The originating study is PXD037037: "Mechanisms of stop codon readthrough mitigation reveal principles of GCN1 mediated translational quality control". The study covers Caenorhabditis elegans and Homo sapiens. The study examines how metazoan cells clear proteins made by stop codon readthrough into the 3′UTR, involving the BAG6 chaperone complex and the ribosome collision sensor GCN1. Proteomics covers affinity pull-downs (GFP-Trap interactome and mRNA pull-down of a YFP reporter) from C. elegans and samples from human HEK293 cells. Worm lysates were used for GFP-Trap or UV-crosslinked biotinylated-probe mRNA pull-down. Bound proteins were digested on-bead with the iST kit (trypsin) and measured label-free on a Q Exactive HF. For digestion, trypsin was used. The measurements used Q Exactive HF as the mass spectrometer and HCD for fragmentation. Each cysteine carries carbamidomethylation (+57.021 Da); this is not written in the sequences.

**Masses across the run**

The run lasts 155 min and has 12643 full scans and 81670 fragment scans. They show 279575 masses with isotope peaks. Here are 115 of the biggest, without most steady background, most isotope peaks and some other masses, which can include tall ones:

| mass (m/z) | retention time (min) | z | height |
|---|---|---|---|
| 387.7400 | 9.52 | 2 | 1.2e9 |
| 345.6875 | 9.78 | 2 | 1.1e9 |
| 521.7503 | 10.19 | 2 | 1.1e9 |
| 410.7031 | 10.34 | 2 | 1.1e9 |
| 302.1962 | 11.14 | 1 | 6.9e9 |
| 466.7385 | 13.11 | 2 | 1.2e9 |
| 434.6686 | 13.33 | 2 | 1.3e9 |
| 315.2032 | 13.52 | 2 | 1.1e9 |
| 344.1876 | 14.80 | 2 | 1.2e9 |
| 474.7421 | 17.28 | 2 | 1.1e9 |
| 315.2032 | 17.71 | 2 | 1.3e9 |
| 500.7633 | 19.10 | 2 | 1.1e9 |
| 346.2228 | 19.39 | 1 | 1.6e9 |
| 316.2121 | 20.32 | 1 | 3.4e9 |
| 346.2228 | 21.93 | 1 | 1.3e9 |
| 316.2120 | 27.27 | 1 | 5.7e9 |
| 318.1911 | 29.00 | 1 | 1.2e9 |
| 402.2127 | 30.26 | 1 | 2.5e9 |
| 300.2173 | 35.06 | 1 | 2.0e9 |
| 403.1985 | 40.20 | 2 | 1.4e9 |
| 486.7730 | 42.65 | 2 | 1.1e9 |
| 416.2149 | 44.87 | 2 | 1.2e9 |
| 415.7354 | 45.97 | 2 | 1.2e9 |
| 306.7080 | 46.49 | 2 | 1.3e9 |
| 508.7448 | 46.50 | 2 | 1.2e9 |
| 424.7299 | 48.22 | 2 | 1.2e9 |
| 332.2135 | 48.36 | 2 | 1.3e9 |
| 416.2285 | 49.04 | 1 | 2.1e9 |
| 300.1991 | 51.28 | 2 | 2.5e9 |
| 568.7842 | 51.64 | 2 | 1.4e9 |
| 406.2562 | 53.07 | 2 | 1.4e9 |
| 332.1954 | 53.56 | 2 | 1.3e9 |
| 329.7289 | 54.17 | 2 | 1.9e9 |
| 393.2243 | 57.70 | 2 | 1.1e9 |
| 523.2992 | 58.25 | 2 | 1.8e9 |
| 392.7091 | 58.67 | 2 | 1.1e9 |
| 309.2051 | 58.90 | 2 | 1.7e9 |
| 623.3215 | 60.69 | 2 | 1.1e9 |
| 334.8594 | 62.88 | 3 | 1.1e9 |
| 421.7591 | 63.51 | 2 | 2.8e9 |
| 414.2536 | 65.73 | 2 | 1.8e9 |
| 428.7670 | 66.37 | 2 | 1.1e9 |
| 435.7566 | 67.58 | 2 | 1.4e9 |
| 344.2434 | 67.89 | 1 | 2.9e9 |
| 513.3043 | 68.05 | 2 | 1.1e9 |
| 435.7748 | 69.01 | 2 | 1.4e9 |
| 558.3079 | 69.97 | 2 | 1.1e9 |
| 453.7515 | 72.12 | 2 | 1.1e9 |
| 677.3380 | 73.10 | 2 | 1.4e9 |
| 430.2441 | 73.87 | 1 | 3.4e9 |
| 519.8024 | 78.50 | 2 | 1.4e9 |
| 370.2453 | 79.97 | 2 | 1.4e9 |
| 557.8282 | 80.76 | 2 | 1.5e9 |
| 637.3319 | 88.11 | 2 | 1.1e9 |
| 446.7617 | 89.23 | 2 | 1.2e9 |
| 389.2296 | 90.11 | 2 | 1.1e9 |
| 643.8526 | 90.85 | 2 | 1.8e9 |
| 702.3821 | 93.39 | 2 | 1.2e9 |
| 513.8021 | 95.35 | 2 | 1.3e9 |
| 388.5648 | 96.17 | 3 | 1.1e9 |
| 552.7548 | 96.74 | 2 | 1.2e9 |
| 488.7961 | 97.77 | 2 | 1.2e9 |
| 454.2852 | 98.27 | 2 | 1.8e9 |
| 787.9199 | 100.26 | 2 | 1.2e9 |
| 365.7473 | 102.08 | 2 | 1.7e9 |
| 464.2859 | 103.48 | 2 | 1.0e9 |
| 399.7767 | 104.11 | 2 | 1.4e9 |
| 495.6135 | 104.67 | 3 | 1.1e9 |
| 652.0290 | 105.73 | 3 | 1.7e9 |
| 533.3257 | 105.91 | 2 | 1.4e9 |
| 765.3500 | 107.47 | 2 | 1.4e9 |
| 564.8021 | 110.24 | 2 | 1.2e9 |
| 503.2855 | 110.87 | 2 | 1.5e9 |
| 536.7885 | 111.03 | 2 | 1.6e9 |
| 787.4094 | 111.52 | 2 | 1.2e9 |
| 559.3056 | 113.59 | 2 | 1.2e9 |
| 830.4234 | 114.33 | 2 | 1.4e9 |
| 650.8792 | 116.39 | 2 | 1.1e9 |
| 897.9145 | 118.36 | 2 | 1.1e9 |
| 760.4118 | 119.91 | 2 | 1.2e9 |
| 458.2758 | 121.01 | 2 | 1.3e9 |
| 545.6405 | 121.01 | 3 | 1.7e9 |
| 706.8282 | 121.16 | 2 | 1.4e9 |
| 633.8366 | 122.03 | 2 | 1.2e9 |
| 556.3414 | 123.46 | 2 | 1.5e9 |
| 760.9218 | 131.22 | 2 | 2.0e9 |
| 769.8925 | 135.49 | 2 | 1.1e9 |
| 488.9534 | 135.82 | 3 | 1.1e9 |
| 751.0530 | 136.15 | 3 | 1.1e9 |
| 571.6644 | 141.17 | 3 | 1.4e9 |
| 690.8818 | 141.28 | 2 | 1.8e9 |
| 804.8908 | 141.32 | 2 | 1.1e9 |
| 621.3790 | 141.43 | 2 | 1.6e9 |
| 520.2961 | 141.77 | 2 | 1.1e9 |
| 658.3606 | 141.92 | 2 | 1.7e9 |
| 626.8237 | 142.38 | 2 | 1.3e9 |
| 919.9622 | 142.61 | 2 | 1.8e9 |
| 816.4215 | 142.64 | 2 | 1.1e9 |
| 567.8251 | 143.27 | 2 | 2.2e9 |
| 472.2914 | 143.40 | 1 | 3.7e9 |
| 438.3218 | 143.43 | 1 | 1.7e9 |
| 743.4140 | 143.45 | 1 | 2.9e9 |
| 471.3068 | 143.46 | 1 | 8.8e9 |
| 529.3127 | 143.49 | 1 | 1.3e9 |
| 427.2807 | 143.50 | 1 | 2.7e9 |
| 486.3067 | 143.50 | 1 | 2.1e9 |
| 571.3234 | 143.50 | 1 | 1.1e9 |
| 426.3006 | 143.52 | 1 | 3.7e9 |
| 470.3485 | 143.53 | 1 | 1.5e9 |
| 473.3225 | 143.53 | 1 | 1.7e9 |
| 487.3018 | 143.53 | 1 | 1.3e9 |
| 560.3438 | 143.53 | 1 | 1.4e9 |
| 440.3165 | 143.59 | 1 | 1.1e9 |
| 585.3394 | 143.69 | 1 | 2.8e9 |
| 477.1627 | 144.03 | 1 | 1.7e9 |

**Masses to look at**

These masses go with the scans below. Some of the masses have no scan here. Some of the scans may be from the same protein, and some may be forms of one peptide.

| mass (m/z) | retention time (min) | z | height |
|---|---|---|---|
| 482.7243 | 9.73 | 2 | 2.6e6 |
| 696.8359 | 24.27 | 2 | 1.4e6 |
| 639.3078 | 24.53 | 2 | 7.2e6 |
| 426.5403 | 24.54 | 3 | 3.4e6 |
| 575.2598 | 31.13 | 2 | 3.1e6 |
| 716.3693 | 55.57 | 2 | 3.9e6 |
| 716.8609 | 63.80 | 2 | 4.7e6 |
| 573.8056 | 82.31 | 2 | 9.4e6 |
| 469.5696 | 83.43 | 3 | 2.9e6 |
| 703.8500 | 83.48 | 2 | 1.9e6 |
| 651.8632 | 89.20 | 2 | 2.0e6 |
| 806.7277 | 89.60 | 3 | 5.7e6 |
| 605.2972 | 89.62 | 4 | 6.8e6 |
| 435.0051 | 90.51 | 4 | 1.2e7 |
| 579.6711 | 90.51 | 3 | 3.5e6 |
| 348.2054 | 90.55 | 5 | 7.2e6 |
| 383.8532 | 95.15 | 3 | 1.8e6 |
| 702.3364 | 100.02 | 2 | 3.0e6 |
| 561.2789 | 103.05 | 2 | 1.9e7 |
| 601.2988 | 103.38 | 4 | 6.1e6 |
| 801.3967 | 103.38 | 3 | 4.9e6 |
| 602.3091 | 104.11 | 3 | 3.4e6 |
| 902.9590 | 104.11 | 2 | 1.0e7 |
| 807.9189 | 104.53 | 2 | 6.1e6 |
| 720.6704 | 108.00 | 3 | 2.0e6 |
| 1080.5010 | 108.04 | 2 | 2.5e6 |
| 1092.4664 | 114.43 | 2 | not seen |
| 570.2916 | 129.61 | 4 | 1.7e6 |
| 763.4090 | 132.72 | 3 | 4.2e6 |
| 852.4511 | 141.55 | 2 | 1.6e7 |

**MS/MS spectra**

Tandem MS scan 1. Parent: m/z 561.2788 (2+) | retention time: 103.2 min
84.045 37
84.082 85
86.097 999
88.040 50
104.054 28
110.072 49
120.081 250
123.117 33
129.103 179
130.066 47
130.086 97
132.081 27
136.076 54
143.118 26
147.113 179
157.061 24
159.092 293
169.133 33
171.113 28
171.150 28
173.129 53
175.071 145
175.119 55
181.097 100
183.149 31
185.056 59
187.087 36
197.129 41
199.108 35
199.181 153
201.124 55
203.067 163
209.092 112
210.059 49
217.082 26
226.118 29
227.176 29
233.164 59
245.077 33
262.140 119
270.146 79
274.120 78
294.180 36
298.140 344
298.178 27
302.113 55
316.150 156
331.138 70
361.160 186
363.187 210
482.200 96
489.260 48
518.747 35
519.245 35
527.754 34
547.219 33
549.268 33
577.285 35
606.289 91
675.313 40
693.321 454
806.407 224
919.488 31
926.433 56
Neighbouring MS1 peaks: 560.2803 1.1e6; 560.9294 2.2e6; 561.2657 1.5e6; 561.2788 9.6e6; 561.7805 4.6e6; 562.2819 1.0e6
Assignments: 147.113 -> y1 +K, 262.140 -> y2 +D, 363.187 -> y3 +T, 549.268 -> y4 +W, 606.289 -> y5 +G, 693.321 -> y6 +S, 806.407 -> y7 +I, 919.488 -> y8 +L, 203.067 -> b2 +DS, 316.150 -> b3 +L, 129.103 -> y1-H2O, 130.086 -> y1-NH3, 675.313 -> y6-H2O, 185.056 -> b2-H2O, 298.140 -> b3-H2O, 88.040 -> a1, 175.071 -> a2, 173.129 -> int. SL-CO, 199.181 -> int. LI-CO, 201.124 -> int. SL, 217.082 -> int. TD, 227.176 -> int. LI, 331.138 -> int. SGW, 84.082 -> imm K-NH3, 86.097 -> imm L/I, 159.092 -> imm W
Best candidate: DSLISGWTDK - near certain, 99%

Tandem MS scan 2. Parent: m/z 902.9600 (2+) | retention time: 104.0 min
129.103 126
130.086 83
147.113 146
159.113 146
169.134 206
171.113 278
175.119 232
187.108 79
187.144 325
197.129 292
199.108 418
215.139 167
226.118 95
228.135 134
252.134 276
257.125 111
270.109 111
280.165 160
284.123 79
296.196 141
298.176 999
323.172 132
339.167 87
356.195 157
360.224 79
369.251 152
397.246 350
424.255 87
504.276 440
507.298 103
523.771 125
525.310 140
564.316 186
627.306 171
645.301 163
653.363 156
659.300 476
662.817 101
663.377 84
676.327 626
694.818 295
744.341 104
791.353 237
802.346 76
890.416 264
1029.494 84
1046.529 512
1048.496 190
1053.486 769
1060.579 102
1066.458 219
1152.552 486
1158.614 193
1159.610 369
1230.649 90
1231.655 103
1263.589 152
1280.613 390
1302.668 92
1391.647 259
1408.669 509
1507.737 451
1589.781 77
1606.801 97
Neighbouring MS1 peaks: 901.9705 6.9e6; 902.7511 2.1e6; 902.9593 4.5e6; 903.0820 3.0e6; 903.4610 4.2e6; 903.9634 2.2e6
Assignments: 175.119 -> y1 +R, 504.276 -> y4 +SLE, 676.327 -> y6 +GD, 791.353 -> y7 +D, 890.416 -> y8 +V, 1053.486 -> y9 +Y, 1152.552 -> y10 +V, 1280.613 -> y11 +Q, 1408.669 -> y12 +Q, 1507.737 -> y13 +V, 1606.801 -> y14 +V, 199.108 -> b2 +TP, 298.176 -> b3 +V, 397.246 -> b4 +V, 653.363 -> b6 +QQ, 659.300 -> y6-NH3, 1263.589 -> y11-NH3, 1391.647 -> y12-NH3, 1589.781 -> y14-NH3, 280.165 -> b3-H2O, 507.298 -> b5-H2O, 171.113 -> a2, 369.251 -> a4, 169.134 -> int. PV-CO, 197.129 -> int. PV, 228.135 -> int. VQ, 257.125 -> int. QQ, 296.196 -> int. PVV, 356.195 -> int. VQQ, 424.255 -> int. PVVQ
Best candidate: TPVVQQVYVDGDSLER - near certain, 99%

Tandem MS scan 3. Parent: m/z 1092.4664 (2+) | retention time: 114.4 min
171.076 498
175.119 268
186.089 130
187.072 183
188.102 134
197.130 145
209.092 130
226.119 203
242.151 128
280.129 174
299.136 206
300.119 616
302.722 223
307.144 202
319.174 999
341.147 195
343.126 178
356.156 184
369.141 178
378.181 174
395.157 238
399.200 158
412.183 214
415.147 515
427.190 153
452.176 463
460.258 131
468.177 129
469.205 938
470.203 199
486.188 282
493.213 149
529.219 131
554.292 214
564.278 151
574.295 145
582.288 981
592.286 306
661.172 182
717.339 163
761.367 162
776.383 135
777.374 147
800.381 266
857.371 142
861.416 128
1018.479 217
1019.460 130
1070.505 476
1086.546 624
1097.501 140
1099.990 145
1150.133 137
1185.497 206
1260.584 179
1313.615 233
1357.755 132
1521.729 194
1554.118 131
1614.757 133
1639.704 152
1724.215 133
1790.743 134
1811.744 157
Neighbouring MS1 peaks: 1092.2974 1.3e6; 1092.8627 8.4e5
Assignments: none made
Best candidate: unidentified

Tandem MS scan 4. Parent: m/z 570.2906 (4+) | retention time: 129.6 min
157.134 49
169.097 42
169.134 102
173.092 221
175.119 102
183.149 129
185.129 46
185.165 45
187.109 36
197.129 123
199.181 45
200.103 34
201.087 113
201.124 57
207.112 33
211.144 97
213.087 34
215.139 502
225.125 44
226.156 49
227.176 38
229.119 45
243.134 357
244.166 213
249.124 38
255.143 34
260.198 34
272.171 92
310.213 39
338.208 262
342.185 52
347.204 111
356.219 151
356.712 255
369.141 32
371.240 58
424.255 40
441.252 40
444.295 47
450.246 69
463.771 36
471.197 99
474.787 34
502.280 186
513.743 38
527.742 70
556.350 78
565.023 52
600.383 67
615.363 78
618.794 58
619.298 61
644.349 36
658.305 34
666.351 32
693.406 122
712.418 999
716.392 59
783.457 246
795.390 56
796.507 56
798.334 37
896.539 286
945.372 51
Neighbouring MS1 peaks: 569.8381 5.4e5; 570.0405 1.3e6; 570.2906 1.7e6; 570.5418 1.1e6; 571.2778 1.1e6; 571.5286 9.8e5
Assignments: 244.166 -> y2 +PK, 556.350 -> y5 +AQL, 693.406 -> y6 +H, 347.204 -> y6^2, 474.787 -> y9^2 +AAI, 201.087 -> b2 +AE, 226.156 -> y2-H2O, 173.092 -> a2
Best candidate: AEM(+15.99)SFYRDEIAAAIHAQLPK as its M+1 isotope - likely, 75%; alternatively other - long shot, 25%

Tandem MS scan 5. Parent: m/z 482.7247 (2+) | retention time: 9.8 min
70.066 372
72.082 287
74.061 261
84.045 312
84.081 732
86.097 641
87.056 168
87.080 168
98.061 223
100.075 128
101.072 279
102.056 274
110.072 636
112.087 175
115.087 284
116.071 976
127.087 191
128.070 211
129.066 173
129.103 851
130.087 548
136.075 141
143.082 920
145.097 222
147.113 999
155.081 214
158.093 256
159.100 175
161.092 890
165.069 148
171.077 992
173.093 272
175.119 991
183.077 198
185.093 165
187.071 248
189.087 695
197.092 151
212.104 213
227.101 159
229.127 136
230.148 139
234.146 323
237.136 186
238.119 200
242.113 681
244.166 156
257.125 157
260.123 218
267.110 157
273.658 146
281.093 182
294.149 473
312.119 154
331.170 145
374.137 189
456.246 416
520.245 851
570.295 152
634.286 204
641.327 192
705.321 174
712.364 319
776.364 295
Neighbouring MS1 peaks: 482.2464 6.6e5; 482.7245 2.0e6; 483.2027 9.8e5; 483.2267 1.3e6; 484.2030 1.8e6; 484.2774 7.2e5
Assignments: 147.113 -> y1 +K, 294.149 -> y2 +M(+15.99), 520.245 -> y4 +PE, 634.286 -> y5 +N, 705.321 -> y6 +A, 776.364 -> y7 +A, 189.087 -> b2 +ST, 260.123 -> b3 +A, 129.103 -> y1-H2O, 130.087 -> y1-NH3, 230.148 -> y2-CH4SO, 456.246 -> y4-CH4SO, 641.327 -> y6-CH4SO, 712.364 -> y7-CH4SO, 171.077 -> b2-H2O, 242.113 -> b3-H2O, 161.092 -> a2, 257.125 -> int. AAN, 374.137 -> int. PEM(+15.99), 70.066 -> imm P, 74.061 -> imm T, 84.045 -> imm E-H2O, 84.081 -> imm K-NH3, 87.056 -> imm N, 102.056 -> imm E
Best candidate: STAANPEM(+15.99)K - near certain, 99%

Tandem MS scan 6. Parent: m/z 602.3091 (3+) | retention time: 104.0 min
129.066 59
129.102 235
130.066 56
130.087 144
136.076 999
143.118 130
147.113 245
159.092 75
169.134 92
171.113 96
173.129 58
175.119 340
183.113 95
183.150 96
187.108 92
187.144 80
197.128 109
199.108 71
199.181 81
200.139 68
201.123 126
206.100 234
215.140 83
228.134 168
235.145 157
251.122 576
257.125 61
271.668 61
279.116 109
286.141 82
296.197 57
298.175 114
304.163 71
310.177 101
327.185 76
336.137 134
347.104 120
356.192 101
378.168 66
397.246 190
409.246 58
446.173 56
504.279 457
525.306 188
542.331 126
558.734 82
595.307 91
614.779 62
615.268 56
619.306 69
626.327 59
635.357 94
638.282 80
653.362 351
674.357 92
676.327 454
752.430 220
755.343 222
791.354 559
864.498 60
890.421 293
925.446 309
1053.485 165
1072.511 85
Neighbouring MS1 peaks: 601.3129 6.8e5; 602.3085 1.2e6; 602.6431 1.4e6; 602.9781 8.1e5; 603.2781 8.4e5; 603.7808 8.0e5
The same neutral mass as scan 2, in a different charge state and at about the same time. Recurring here: that scan's b4, b6, y1, y4, y6, y7, y8 and y9.
Assignments: 175.119 -> y1 +R, 304.163 -> y2 +E, 504.279 -> y4 +SL, 619.306 -> y5 +D, 676.327 -> y6 +G, 791.354 -> y7 +D, 890.421 -> y8 +V, 1053.485 -> y9 +Y, 199.108 -> b2 +TP, 298.175 -> b3 +V, 397.246 -> b4 +V, 525.306 -> b5 +Q, 653.362 -> b6 +Q, 752.430 -> b7 +V, 635.357 -> b6-H2O, 171.113 -> a2, 169.134 -> int. PV-CO, 173.129 -> int. SL-CO, 183.113 -> int. SL-H2O, 197.128 -> int. PV, 200.139 -> int. VQ-CO, 201.123 -> int. SL, 228.134 -> int. VQ, 257.125 -> int. QQ, 296.197 -> int. PVV, 356.192 -> int. VQQ, 378.168 -> int. YVD, 136.076 -> imm Y
Best candidate: TPVVQQVYVDGDSLER - near certain, 99%

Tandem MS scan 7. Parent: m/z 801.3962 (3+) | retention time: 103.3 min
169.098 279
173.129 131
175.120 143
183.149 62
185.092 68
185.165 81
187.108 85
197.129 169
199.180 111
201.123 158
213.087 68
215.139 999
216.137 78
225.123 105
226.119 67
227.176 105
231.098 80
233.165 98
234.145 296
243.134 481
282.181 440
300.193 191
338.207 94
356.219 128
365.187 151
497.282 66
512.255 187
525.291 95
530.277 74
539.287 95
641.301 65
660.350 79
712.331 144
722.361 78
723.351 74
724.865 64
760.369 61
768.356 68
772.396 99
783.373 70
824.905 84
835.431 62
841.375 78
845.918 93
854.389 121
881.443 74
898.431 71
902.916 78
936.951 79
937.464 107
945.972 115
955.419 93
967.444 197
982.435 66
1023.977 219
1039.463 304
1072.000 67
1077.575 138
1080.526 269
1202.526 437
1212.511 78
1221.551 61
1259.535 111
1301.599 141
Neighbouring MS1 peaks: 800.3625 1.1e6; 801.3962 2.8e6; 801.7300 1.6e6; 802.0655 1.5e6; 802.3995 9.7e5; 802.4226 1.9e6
Assignments: 234.145 -> y2 +SK, 365.187 -> y3 +M, 512.255 -> y4 +F, 641.301 -> y5 +E, 712.331 -> y6 +A, 841.375 -> y7 +E, 955.419 -> y8 +N, 1212.511 -> y10 +EQ, 902.916 -> y15^2, 967.444 -> y16^2 +E, 1023.977 -> y17^2 +L, 1080.526 -> y18^2 +L, 243.134 -> b2 +EI, 356.219 -> b3 +L, 1077.575 -> b9, 539.287 -> b9^2, 660.350 -> b11^2 +LE, 845.918 -> b14^2 +QNE, 881.443 -> b15^2 +A, 945.972 -> b16^2 +E, 216.137 -> y2-H2O, 1072.000 -> y18-NH3^2, 225.123 -> b2-H2O, 338.207 -> b3-H2O, 530.277 -> b9-H2O^2, 772.396 -> b13-H2O^2, 936.951 -> b16-H2O^2, 937.464 -> b16-NH3^2, 215.139 -> a2, 199.180 -> int. IL-CO, 227.176 -> int. IL
Best candidate: EILLEERGHLEQNEAEFMSK - near certain, 99%

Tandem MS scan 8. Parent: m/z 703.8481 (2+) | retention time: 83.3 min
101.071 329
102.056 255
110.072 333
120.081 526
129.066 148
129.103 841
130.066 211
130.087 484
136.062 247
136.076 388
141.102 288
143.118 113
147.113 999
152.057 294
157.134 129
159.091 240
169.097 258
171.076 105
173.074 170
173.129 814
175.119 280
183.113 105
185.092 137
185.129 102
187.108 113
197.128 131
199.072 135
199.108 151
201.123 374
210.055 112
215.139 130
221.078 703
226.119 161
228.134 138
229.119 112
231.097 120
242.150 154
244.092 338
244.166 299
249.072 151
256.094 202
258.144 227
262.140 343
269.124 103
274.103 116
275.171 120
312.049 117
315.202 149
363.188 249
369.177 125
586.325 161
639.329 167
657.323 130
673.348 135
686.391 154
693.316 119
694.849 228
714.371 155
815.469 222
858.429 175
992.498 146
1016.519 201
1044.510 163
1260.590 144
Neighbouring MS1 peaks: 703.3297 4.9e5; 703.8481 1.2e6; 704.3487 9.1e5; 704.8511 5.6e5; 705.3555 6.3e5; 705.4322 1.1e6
Compared with scan 1, the neutral mass is about 285.14 Da heavier. Recurring here: scan 1's y1, y2, y3 and y6.
Assignments: 147.113 -> y1 +K, 262.140 -> y2 +D, 363.188 -> y3 +T, 693.316 -> y6 +SGW, 639.329 -> y11^2, 714.371 -> b6, 858.429 -> b8 +SG, 1044.510 -> b9 +W, 1260.590 -> b11 +TD, 129.103 -> y1-H2O, 130.087 -> y1-NH3, 269.124 -> b2-NH3, 102.056 -> a1, 1016.519 -> a9, 694.849 -> p-H2O^2, 258.144 -> int. ISG, 159.091 -> imm W
Best candidate: ERDSLISGWTDK - near certain, 99%

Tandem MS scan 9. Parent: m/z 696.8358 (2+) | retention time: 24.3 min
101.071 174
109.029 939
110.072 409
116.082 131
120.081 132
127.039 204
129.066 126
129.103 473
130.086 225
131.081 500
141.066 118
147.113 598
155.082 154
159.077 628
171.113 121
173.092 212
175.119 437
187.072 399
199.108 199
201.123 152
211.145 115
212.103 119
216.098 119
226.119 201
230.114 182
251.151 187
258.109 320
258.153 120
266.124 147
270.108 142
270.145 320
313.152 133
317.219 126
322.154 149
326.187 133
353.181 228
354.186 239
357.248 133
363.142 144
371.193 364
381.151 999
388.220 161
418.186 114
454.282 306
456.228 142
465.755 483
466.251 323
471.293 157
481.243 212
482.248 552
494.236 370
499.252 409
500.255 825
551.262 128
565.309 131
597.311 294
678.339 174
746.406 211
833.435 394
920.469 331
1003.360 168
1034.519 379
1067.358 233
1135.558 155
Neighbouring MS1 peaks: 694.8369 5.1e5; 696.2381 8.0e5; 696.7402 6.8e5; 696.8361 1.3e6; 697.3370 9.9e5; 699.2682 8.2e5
Assignments: 147.113 -> y1 +K, 357.248 -> y3 +PI, 471.293 -> y5 +GG, 746.406 -> y8 +SST, 833.435 -> y9 +S, 920.469 -> y10 +S, 1034.519 -> y11 +N, 1135.558 -> y12 +T, 187.072 -> b2 +AD, 258.109 -> b3 +A, 129.103 -> y1-H2O, 130.086 -> y1-NH3, 159.077 -> a2, 230.114 -> a3, 212.103 -> int. GGP, 216.098 -> int. TGG, 313.152 -> int. TGGP
Best candidate: ADATNSSSSTGGPIK - near certain, 99%

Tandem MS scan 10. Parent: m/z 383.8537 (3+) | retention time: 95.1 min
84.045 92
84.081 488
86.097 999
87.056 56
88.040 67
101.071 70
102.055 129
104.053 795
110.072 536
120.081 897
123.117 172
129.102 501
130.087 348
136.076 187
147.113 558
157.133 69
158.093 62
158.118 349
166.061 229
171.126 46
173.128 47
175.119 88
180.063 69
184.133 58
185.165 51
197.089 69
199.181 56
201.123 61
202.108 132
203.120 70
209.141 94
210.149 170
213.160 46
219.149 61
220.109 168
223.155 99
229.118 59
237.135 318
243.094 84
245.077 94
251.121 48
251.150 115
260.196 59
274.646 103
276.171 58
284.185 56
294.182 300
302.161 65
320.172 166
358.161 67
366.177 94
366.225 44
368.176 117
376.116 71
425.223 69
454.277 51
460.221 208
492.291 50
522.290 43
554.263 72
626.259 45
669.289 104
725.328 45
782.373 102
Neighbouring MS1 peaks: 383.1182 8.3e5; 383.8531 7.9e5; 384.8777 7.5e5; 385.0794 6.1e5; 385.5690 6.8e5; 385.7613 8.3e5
Assignments: 147.113 -> y1 +K, 294.182 -> y2 +F, 425.223 -> y3 +M, 554.263 -> y4 +E, 669.289 -> y5 +D, 782.373 -> y6 +I, 460.221 -> y7^2 +H, 368.176 -> b3 +MVH, 725.328 -> b6 +IDE, 129.102 -> y1-H2O, 130.087 -> y1-NH3, 276.171 -> y2-H2O, 203.120 -> a2, 201.123 -> int. ID-CO, 209.141 -> int. VH-CO, 223.155 -> int. HI-CO, 229.118 -> int. ID, 237.135 -> int. VH, 245.077 -> int. DE, 251.150 -> int. HI, 358.161 -> int. IDE, 366.177 -> int. HID, 376.116 -> int. DEM, 84.045 -> imm E-H2O, 84.081 -> imm K-NH3, 86.097 -> imm L/I, 88.040 -> imm D, 102.055 -> imm E, 104.053 -> imm M, 110.072 -> imm H, 120.081 -> imm F
Best candidate: MVHIDEMFK - near certain, 99%

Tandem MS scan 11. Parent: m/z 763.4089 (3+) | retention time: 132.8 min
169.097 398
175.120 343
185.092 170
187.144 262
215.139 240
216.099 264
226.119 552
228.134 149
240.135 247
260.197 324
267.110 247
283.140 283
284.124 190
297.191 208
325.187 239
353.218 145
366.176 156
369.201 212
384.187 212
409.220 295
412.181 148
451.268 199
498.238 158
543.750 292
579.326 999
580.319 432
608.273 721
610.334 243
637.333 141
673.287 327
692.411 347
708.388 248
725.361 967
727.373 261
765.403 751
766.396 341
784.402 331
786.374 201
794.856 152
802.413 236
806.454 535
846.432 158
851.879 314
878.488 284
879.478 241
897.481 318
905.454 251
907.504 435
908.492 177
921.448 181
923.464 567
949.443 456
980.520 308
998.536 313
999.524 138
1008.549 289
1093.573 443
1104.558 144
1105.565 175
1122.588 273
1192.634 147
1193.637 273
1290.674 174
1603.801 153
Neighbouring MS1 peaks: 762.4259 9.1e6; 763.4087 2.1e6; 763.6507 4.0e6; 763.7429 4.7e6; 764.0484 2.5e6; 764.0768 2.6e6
Assignments: 175.120 -> y1 +R, 409.220 -> y3 +YA, 579.326 -> y5 +GI, 692.411 -> y6 +I, 806.454 -> y7 +N, 907.504 -> y8 +T, 1008.549 -> y9 +T, 1122.588 -> y10 +N, 1193.637 -> y11 +A, 1290.674 -> y12 +P, 215.139 -> b2 +TL, 451.268 -> b4 +VH, 580.319 -> b5 +E, 727.373 -> b6 +F, 784.402 -> b7 +G, 897.481 -> b8 +L, 998.536 -> b9 +T, 1105.565 -> y10-NH3, 637.333 -> y12-NH3^2, 766.396 -> b7-H2O, 879.478 -> b8-H2O, 980.520 -> b9-H2O, 846.432 -> b16-H2O^2, 187.144 -> a2, 169.097 -> int. PA, 216.099 -> int. NT, 228.134 -> int. NI, 267.110 -> int. HE, 283.140 -> int. PAN, 366.176 -> int. VHE, 384.187 -> int. TPAN
Best candidate: TLVHEFGLTPANTTNIGIYAR - near certain, 99%

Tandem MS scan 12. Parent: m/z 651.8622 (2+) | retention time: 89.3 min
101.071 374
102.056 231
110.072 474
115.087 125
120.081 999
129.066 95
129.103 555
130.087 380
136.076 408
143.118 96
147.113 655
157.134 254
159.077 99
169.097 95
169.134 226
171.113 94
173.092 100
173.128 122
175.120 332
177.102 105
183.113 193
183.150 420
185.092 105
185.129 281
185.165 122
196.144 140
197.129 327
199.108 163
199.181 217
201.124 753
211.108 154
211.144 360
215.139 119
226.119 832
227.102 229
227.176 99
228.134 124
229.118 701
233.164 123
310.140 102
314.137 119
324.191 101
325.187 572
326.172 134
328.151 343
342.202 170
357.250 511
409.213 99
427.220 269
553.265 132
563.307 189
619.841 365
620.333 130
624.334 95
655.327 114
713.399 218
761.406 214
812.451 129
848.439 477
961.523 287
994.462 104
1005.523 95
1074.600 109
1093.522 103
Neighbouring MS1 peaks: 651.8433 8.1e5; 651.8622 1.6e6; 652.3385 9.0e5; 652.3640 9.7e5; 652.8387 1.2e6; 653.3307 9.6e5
Assignments: 147.113 -> y1 +K, 357.250 -> y3 +PI, 761.406 -> y7, 848.439 -> y8 +S, 961.523 -> y9 +I, 1074.600 -> y10 +I, 229.118 -> b2 +EV, 342.202 -> b3 +I, 129.103 -> y1-H2O, 130.087 -> y1-NH3, 211.108 -> b2-H2O, 324.191 -> b3-H2O, 102.056 -> a1, 201.124 -> a2, 314.137 -> int. TDP, 326.172 -> int. DPI, 427.220 -> int. TDPI
Best candidate: EVIISSTTDPIK - near certain, 99%

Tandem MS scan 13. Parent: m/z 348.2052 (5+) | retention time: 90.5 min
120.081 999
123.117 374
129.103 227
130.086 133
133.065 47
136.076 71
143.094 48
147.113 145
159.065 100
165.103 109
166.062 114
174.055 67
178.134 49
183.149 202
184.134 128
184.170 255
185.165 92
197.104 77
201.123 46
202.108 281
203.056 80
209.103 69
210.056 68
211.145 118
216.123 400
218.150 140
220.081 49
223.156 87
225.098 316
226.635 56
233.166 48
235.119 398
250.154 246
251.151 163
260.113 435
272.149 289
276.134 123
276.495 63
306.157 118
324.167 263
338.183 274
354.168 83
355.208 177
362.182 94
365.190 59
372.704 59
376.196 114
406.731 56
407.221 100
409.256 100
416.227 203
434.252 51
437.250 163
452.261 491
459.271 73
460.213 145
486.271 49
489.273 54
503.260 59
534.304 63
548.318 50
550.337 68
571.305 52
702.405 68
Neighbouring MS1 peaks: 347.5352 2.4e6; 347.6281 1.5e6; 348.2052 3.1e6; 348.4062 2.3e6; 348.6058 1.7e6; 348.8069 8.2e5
Assignments: 147.113 -> y1 +K, 218.150 -> y2 +A, 355.208 -> y3 +H, 452.261 -> y4 +P, 226.635 -> y4^2, 702.405 -> y6 +LH, 489.273 -> y8^2 +FQ, 434.252 -> y11^3 +LPL, 437.250 -> b4, 550.337 -> b5 +L, 129.103 -> y1-H2O, 130.086 -> y1-NH3, 201.123 -> y2-NH3, 338.183 -> y3-NH3, 407.221 -> y7-NH3^2, 185.165 -> a2, 409.256 -> a4, 306.157 -> int. PHA, 324.167 -> int. VSH, 486.271 -> int. PLFQ, 120.081 -> imm F
Best candidate: IVSHLPLFQLHPHAK - near certain, 99%

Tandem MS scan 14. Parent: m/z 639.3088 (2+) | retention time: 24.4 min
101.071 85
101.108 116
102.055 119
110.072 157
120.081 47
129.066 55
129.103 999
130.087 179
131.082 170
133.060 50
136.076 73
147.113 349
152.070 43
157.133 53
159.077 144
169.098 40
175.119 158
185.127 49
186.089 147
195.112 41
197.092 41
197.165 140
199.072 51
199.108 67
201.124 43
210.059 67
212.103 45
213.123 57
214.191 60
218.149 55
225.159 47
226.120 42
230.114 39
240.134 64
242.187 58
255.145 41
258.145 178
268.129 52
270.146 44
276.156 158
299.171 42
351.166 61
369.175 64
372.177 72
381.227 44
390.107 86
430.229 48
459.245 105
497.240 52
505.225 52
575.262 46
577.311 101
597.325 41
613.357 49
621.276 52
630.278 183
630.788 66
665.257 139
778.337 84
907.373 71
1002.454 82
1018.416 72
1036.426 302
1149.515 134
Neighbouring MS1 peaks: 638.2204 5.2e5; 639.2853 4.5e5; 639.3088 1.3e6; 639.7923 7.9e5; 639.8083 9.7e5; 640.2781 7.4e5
Assignments: 147.113 -> y1 +K, 276.156 -> y2 +E, 505.225 -> y4 +ND, 665.257 -> y5 +C, 778.337 -> y6 +I, 907.373 -> y7 +E, 1036.426 -> y8 +E, 1149.515 -> y9 +I, 575.262 -> y9^2, 242.187 -> b2 +KI, 613.357 -> b5 +EEI, 1002.454 -> b8 +CND, 129.103 -> y1-H2O, 130.087 -> y1-NH3, 258.145 -> y2-H2O, 1018.416 -> y8-H2O, 225.159 -> b2-NH3, 101.108 -> a1, 214.191 -> a2, 630.788 -> p-NH3^2, 372.177 -> int. IEE, 390.107 -> int. CND, 102.055 -> imm E
Best candidate: KIEEICNDEK - near certain, 99%

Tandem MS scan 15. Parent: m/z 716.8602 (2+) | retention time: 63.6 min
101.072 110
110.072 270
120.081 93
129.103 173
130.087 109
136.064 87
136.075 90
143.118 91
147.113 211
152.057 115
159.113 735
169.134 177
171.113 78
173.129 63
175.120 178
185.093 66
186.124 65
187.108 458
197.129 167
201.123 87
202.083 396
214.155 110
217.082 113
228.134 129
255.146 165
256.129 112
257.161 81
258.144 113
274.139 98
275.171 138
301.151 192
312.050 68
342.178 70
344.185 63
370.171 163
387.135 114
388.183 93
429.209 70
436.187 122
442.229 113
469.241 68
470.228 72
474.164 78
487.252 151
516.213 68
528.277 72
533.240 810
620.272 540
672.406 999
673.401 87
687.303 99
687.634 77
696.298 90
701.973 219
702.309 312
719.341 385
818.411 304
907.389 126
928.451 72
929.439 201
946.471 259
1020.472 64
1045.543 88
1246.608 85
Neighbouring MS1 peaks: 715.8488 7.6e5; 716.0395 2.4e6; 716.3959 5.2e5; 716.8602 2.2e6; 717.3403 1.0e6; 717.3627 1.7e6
Assignments: 147.113 -> y1 +K, 436.187 -> y3 +CQ(+0.98), 533.240 -> y4 +P, 620.272 -> y5 +S, 719.341 -> y6 +V, 818.411 -> y7 +V, 946.471 -> y8 +Q, 1045.543 -> y9 +V, 1246.608 -> y11 +SN, 187.108 -> b2 +SV, 274.139 -> b3 +S, 388.183 -> b4 +N, 487.252 -> b5 +V, 129.103 -> y1-H2O, 130.087 -> y1-NH3, 258.144 -> y2-H2O, 516.213 -> y4-NH3, 702.309 -> y6-NH3, 928.451 -> y8-H2O, 929.439 -> y8-NH3, 256.129 -> b3-H2O, 370.171 -> b4-H2O, 469.241 -> b5-H2O, 470.228 -> b5-NH3, 159.113 -> a2, 185.093 -> int. SP, 202.083 -> int. SN, 228.134 -> int. VQ, 301.151 -> int. VSN, 342.178 -> int. NVQ, 387.135 -> int. PCQ(+0.98), 429.209 -> int. SNVQ, 474.164 -> int. SPCQ(+0.98), 101.072 -> imm Q
Best candidate: SVSNVQVVSPCQ(+0.98)K - very likely, 90%

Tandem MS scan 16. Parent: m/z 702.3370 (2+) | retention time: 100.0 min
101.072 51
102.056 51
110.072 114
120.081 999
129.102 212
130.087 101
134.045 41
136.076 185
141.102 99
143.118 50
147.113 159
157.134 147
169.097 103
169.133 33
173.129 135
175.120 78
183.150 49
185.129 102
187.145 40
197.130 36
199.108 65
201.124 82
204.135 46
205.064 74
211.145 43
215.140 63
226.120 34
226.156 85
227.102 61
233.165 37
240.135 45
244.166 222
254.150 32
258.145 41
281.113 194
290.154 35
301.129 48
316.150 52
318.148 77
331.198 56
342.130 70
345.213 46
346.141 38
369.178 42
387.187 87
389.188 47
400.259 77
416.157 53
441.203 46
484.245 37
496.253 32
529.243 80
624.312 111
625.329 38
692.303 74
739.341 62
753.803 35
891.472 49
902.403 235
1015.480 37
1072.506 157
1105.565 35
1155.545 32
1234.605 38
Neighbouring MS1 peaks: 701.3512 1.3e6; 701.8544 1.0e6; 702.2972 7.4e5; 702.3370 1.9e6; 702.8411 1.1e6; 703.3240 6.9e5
Assignments: 175.120 -> y1 +R, 496.253 -> y4 +FSS, 624.312 -> y5 +Q, 739.341 -> y6 +D, 902.403 -> y7 +Y, 1015.480 -> y8 +I, 1072.506 -> y9 +G, 185.129 -> b2 +AL, 389.188 -> b4 +M(+15.99)G, 1155.545 -> y10-CH4SO, 157.134 -> a2, 318.148 -> int. LM(+15.99)G, 101.072 -> imm Q, 120.081 -> imm F, 136.076 -> imm Y
Best candidate: ALM(+15.99)GIYDQFSSR - near certain, 99%

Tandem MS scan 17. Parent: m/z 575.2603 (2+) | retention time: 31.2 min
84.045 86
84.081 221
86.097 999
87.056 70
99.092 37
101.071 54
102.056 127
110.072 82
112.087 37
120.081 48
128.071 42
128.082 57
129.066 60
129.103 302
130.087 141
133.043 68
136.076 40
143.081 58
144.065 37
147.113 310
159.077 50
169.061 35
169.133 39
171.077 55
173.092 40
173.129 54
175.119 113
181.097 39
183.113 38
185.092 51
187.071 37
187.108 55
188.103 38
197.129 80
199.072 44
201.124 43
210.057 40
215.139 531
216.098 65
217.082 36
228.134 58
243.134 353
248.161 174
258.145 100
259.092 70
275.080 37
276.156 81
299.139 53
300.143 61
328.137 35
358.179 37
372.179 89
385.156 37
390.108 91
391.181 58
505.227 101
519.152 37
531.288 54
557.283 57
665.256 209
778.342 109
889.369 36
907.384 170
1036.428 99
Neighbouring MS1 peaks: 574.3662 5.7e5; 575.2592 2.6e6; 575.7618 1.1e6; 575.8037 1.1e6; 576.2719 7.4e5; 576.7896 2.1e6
Relative to scan 14, this peptide measures about 128.10 Da lighter. Shared peaks include scan 14's y1, y2, y4, y5, y6, y7 and y8.
Assignments: 147.113 -> y1 +K, 276.156 -> y2 +E, 391.181 -> y3 +D, 505.227 -> y4 +N, 665.256 -> y5 +C, 778.342 -> y6 +I, 907.384 -> y7 +E, 1036.428 -> y8 +E, 243.134 -> b2 +IE, 372.179 -> b3 +E, 129.103 -> y1-H2O, 130.087 -> y1-NH3, 258.145 -> y2-H2O, 889.369 -> y7-H2O, 215.139 -> a2, 259.092 -> int. EE, 275.080 -> int. CN, 390.108 -> int. CND, 519.152 -> int. CNDE, 84.045 -> imm E-H2O, 84.081 -> imm K-NH3, 86.097 -> imm L/I, 87.056 -> imm N, 102.056 -> imm E, 133.043 -> imm C(cam)
Best candidate: IEEICNDEK - near certain, 99%

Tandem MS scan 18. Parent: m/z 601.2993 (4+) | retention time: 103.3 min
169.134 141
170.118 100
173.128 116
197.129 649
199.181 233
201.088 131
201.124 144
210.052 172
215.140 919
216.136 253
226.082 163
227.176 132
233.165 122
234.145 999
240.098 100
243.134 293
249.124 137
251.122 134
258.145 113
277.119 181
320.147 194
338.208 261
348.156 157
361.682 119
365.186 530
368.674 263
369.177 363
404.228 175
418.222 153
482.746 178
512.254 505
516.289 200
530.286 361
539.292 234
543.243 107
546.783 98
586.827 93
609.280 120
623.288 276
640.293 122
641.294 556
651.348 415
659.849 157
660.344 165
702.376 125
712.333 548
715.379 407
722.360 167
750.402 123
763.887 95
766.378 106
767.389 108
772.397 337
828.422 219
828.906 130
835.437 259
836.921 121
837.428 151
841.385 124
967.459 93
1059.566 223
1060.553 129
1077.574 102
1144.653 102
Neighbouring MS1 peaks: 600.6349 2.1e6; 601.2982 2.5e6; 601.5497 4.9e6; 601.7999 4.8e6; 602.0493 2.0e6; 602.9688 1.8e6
The same neutral mass as scan 7, at another charge and at about the same time. Recurring here: scan 7's b9^2, b11^2, y2, y3, y4, y5, y6 and y7.
Assignments: 234.145 -> y2 +SK, 365.186 -> y3 +M, 512.254 -> y4 +F, 641.294 -> y5 +E, 712.333 -> y6 +A, 841.385 -> y7 +E, 243.134 -> b2 +EI, 1077.574 -> b9, 539.292 -> b9^2, 660.344 -> b11^2 +LE, 216.136 -> y2-H2O, 348.156 -> y3-NH3, 623.288 -> y5-H2O, 338.208 -> b3-H2O, 1059.566 -> b9-H2O, 1060.553 -> b9-NH3, 530.286 -> b9-H2O^2, 586.827 -> b10-H2O^2, 651.348 -> b11-H2O^2, 715.379 -> b12-H2O^2, 772.397 -> b13-H2O^2, 836.921 -> b14-H2O^2, 215.140 -> a2, 199.181 -> int. IL-CO, 201.088 -> int. EA, 227.176 -> int. IL, 249.124 -> int. EF-CO, 277.119 -> int. EF, 837.428 -> b14-H2O^2+i
Best candidate: EILLEERGHLEQNEAEFMSK - very likely, 90%

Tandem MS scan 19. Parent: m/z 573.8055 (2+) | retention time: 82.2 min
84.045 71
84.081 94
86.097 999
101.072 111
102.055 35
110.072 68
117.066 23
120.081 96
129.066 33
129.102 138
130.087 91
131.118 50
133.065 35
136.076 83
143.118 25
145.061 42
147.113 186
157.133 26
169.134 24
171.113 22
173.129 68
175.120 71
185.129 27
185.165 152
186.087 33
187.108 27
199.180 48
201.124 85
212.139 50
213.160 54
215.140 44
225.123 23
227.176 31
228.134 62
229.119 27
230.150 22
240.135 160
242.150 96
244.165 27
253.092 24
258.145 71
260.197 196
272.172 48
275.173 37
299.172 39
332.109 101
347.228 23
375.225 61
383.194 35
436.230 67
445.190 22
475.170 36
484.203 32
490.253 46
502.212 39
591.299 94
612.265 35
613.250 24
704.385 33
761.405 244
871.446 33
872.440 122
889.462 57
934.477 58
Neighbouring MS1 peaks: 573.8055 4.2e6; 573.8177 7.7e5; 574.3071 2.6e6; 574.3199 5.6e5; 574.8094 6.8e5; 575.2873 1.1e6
Assignments: 147.113 -> y1 +K, 260.197 -> y2 +I, 375.225 -> y3 +D, 490.253 -> y4 +D, 591.299 -> y5 +T, 704.385 -> y6 +L, 761.405 -> y7 +G, 889.462 -> y8 +Q, 145.061 -> b2 +GS, 258.145 -> b3 +I, 129.102 -> y1-H2O, 130.087 -> y1-NH3, 871.446 -> y8-H2O, 872.440 -> y8-NH3, 436.230 -> y8-H2O^2, 240.135 -> b3-H2O, 117.066 -> a2, 230.150 -> a3, 143.118 -> int. GL-CO, 171.113 -> int. GL, 173.129 -> int. SI-CO, 186.087 -> int. QG, 201.124 -> int. SI, 215.140 -> int. LT, 229.119 -> int. DI, 242.150 -> int. IQ, 299.172 -> int. IQG, 332.109 -> int. TDD, 84.045 -> imm Q-NH3, 84.081 -> imm K-NH3, 86.097 -> imm L/I, 101.072 -> imm Q
Best candidate: GSIQGLTDDIK - near certain, 99%

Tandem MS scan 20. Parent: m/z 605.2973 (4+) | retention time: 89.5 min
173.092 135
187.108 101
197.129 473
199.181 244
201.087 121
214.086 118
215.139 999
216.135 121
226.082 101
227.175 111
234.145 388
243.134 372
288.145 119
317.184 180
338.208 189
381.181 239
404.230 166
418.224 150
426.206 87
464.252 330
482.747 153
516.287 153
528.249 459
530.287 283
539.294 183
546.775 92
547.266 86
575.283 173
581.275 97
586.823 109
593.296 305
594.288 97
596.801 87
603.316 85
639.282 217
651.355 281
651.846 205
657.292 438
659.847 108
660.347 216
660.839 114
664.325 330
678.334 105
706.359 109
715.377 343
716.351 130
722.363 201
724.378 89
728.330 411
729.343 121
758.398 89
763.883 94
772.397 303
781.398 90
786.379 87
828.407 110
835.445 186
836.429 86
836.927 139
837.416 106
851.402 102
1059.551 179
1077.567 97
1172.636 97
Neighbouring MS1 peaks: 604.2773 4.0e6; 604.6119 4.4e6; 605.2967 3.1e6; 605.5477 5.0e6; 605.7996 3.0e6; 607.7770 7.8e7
Against scan 18, this peptide measures about 15.99 Da heavier. Shared peaks include scan 18's b2, b9, b9^2, b11^2 and y2. Moved by the same mass: that scan's y3 to 381.181, y4 to 528.249, y5 to 657.292, y6 to 728.330.
Assignments: 234.145 -> y2 +SK, 381.181 -> y3 +M(+15.99), 528.249 -> y4 +F, 657.292 -> y5 +E, 728.330 -> y6 +A, 243.134 -> b2 +EI, 1077.567 -> b9, 539.294 -> b9^2, 660.347 -> b11^2 +LE, 724.378 -> b12^2 +Q, 781.398 -> b13^2 +N, 216.135 -> y2-H2O, 317.184 -> y3-CH4SO, 464.252 -> y4-CH4SO, 593.296 -> y5-CH4SO, 639.282 -> y5-H2O, 338.208 -> b3-H2O, 1059.551 -> b9-H2O, 530.287 -> b9-H2O^2, 1172.636 -> b10-H2O, 586.823 -> b10-H2O^2, 651.355 -> b11-H2O^2, 651.846 -> b11-NH3^2, 715.377 -> b12-H2O^2, 772.397 -> b13-H2O^2, 836.927 -> b14-H2O^2, 837.416 -> b14-NH3^2, 215.139 -> a2, 173.092 -> int. EA-CO, 199.181 -> int. IL-CO, 201.087 -> int. EA, 227.175 -> int. IL
Best candidate: EILLEERGHLEQNEAEFM(+15.99)SK - near certain, 99%

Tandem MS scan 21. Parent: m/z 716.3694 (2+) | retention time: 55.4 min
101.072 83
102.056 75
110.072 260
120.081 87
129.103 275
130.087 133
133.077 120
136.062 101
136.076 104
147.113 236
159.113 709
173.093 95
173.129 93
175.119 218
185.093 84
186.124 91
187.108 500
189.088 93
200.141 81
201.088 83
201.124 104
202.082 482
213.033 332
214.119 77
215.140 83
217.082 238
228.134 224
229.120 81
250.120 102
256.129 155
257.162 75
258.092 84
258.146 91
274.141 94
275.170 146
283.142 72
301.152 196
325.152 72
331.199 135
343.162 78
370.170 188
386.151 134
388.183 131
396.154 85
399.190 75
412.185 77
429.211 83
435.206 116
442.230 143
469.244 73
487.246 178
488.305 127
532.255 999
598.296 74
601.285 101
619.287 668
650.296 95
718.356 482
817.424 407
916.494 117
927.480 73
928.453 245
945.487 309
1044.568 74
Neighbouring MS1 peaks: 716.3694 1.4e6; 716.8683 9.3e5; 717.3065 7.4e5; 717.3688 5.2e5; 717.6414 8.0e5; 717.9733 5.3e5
Compared with scan 15, the neutral mass is about 0.98 Da lighter. The peaks in common include that scan's b2, b3, b4, b5 and y1. Shifted by that mass: scan 15's y3 to 435.206, y4 to 532.255, y5 to 619.287, y6 to 718.356, y7 to 817.424.
Assignments: 147.113 -> y1 +K, 275.170 -> y2 +Q, 435.206 -> y3 +C, 532.255 -> y4 +P, 619.287 -> y5 +S, 718.356 -> y6 +V, 817.424 -> y7 +V, 945.487 -> y8 +Q, 187.108 -> b2 +SV, 274.141 -> b3 +S, 388.183 -> b4 +N, 487.246 -> b5 +V, 129.103 -> y1-H2O, 130.087 -> y1-NH3, 257.162 -> y2-H2O, 258.146 -> y2-NH3, 927.480 -> y8-H2O, 928.453 -> y8-NH3, 256.129 -> b3-H2O, 370.170 -> b4-H2O, 469.244 -> b5-H2O, 159.113 -> a2, 185.093 -> int. SP, 186.124 -> int. NV-CO, 200.141 -> int. VQ-CO, 202.082 -> int. SN, 214.119 -> int. NV, 228.134 -> int. VQ, 258.092 -> int. PC, 283.142 -> int. VSN-H2O, 301.152 -> int. VSN, 386.151 -> int. PCQ, 429.211 -> int. SNVQ, 101.072 -> imm Q
Best candidate: SVSNVQVVSPCQK - near certain, 99%

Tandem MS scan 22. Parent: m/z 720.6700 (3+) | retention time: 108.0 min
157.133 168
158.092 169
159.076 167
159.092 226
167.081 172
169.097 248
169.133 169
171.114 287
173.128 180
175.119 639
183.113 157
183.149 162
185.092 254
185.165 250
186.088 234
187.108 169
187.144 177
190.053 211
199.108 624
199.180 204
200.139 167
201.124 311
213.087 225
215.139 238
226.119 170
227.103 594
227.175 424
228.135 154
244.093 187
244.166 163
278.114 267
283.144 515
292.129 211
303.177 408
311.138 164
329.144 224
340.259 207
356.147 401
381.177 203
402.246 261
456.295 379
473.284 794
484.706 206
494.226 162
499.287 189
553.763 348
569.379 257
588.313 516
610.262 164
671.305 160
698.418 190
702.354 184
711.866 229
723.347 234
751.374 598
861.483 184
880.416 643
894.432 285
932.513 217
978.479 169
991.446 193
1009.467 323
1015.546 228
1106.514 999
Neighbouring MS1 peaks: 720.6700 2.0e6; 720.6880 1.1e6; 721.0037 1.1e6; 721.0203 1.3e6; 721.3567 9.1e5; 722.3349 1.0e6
Assignments: 175.119 -> y1 +R, 303.177 -> y3 +GA, 402.246 -> y4 +V, 473.284 -> y5 +A, 588.313 -> y6 +D, 751.374 -> y7 +Y, 880.416 -> y8 +E, 1009.467 -> y9 +E, 1106.514 -> y10 +P, 553.763 -> y10^2, 311.138 -> b2 +FY, 610.262 -> b5 +NAN, 723.347 -> b6 +L, 158.092 -> y1-NH3, 991.446 -> y9-H2O, 283.144 -> a2, 228.135 -> int. AVG, 356.147 -> int. EPE
Best candidate: FYNANLTTEPEEYDAVGAR - near certain, 99%

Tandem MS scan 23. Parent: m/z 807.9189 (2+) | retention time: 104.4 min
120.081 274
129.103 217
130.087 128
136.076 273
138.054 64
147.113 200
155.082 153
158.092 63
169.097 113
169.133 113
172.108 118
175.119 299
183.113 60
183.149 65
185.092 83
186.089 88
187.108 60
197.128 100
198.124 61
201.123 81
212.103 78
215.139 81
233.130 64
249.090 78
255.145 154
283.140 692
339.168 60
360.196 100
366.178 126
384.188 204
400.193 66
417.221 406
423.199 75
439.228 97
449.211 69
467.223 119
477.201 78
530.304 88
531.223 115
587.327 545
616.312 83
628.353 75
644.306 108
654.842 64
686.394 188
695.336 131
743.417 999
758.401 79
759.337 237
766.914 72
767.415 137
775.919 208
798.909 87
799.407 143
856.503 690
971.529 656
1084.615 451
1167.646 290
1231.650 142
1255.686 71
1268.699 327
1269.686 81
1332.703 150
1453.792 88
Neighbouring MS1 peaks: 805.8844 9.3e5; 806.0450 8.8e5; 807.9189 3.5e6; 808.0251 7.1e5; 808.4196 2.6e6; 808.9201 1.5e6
Assignments: 175.119 -> y1 +R, 360.196 -> y4 +GGA, 417.221 -> y5 +G, 530.304 -> y6 +I, 587.327 -> y7 +G, 686.394 -> y8 +V, 743.417 -> y9 +G, 856.503 -> y10 +I, 971.529 -> y11 +D, 1084.615 -> y12 +L, 1231.650 -> y13 +M(+15.99), 1332.703 -> y14 +T, 155.082 -> b2 +PG, 283.140 -> b3 +Q, 384.188 -> b4 +T, 531.223 -> b5 +M(+15.99), 644.306 -> b6 +L, 759.337 -> b7 +D, 158.092 -> y1-NH3, 400.193 -> y5-NH3, 1167.646 -> y13-CH4SO, 1268.699 -> y14-CH4SO, 366.178 -> b4-H2O, 467.223 -> b5-CH4SO, 695.336 -> b7-CH4SO, 255.145 -> a3, 616.312 -> a6, 775.919 -> p-CH4SO^2, 798.909 -> p-H2O^2, 799.407 -> p-NH3^2, 186.089 -> int. GQ, 249.090 -> int. TM(+15.99), 477.201 -> int. TM(+15.99)LD
Best candidate: PGQTM(+15.99)LDIGVGIGGGAR - near certain, 99%

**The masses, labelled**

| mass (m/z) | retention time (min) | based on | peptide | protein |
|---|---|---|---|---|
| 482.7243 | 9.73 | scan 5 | STAANPEM(+15.99)K | let-711 |
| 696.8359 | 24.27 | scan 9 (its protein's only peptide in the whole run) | ADATNSSSSTGGPIK | rab-30 (rests on one peptide) |
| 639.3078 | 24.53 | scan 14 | KIEEICNDEK | acs-5 |
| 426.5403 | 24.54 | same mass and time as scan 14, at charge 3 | KIEEICNDEK | acs-5 |
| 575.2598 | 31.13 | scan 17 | IEEICNDEK | acs-5 |
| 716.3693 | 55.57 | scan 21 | SVSNVQVVSPCQK | pmt-2 |
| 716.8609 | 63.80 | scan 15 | SVSNVQVVSPCQ(+0.98)K | pmt-2 |
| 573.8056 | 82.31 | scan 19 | GSIQGLTDDIK | acs-5 |
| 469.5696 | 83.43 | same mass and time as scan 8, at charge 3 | ERDSLISGWTDK | pmt-2 |
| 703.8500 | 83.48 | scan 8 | ERDSLISGWTDK | pmt-2 |
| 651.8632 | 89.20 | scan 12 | EVIISSTTDPIK | let-711 |
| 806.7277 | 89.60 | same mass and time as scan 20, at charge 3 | EILLEERGHLEQNEAEFM(+15.99)SK | pmt-2 |
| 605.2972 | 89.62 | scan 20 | EILLEERGHLEQNEAEFM(+15.99)SK | pmt-2 |
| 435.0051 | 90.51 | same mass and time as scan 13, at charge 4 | IVSHLPLFQLHPHAK | let-711 |
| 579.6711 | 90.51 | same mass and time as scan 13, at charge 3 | IVSHLPLFQLHPHAK | let-711 |
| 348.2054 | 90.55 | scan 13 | IVSHLPLFQLHPHAK | let-711 |
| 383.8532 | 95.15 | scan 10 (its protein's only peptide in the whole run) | MVHIDEMFK | mrps-2 (rests on one peptide) |
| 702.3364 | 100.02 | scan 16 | ALM(+15.99)GIYDQFSSR | let-711 |
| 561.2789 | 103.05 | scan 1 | DSLISGWTDK | pmt-2 |
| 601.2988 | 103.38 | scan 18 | EILLEERGHLEQNEAEFMSK | pmt-2 |
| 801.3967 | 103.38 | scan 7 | EILLEERGHLEQNEAEFMSK | pmt-2 |
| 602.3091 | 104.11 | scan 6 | TPVVQQVYVDGDSLER | acs-5 |
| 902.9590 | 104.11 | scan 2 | TPVVQQVYVDGDSLER | acs-5 |
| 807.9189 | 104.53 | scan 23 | PGQTM(+15.99)LDIGVGIGGGAR | pmt-2 |
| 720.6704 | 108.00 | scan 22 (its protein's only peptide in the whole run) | FYNANLTTEPEEYDAVGAR | ebp-2 (rests on one peptide) |
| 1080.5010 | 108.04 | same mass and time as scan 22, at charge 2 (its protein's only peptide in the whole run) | FYNANLTTEPEEYDAVGAR | ebp-2 (rests on one peptide) |
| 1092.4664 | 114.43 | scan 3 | unknown | - |
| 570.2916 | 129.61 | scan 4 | AEM(+15.99)SFYRDEIAAAIHAQLPK as its M+1 isotope (uncertain) | let-711, if the peptide is right |
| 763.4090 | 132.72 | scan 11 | TLVHEFGLTPANTTNIGIYAR | acs-5 |
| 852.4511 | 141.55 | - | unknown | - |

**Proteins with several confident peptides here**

- Scans 1, 7, 8, 15, 18, 20, 21 and 23: 5 peptides of Phosphoethanolamine N-methyltransferase 2 (pmt-2, Q22993). These scans cover residues 22-34, 224-240, 380-399 and 404-415 of its 437 residues.
- Scans 2, 6, 11, 14, 17 and 19: 5 peptides of Long-chain-fatty-acid--CoA ligase (acs-5, Q9XWD1). These scans cover residues 120-140, 331-341, 567-582 and 608-617 of its 687 residues.
- Scans 5, 12, 13 and 16: 4 peptides of CCR4-NOT transcription complex subunit let-711 (let-711, Q20937). These scans cover residues 256-267, 1595-1609, 1698-1706 and 1787-1798 of its 2641 residues. Scan 4 may belong here too.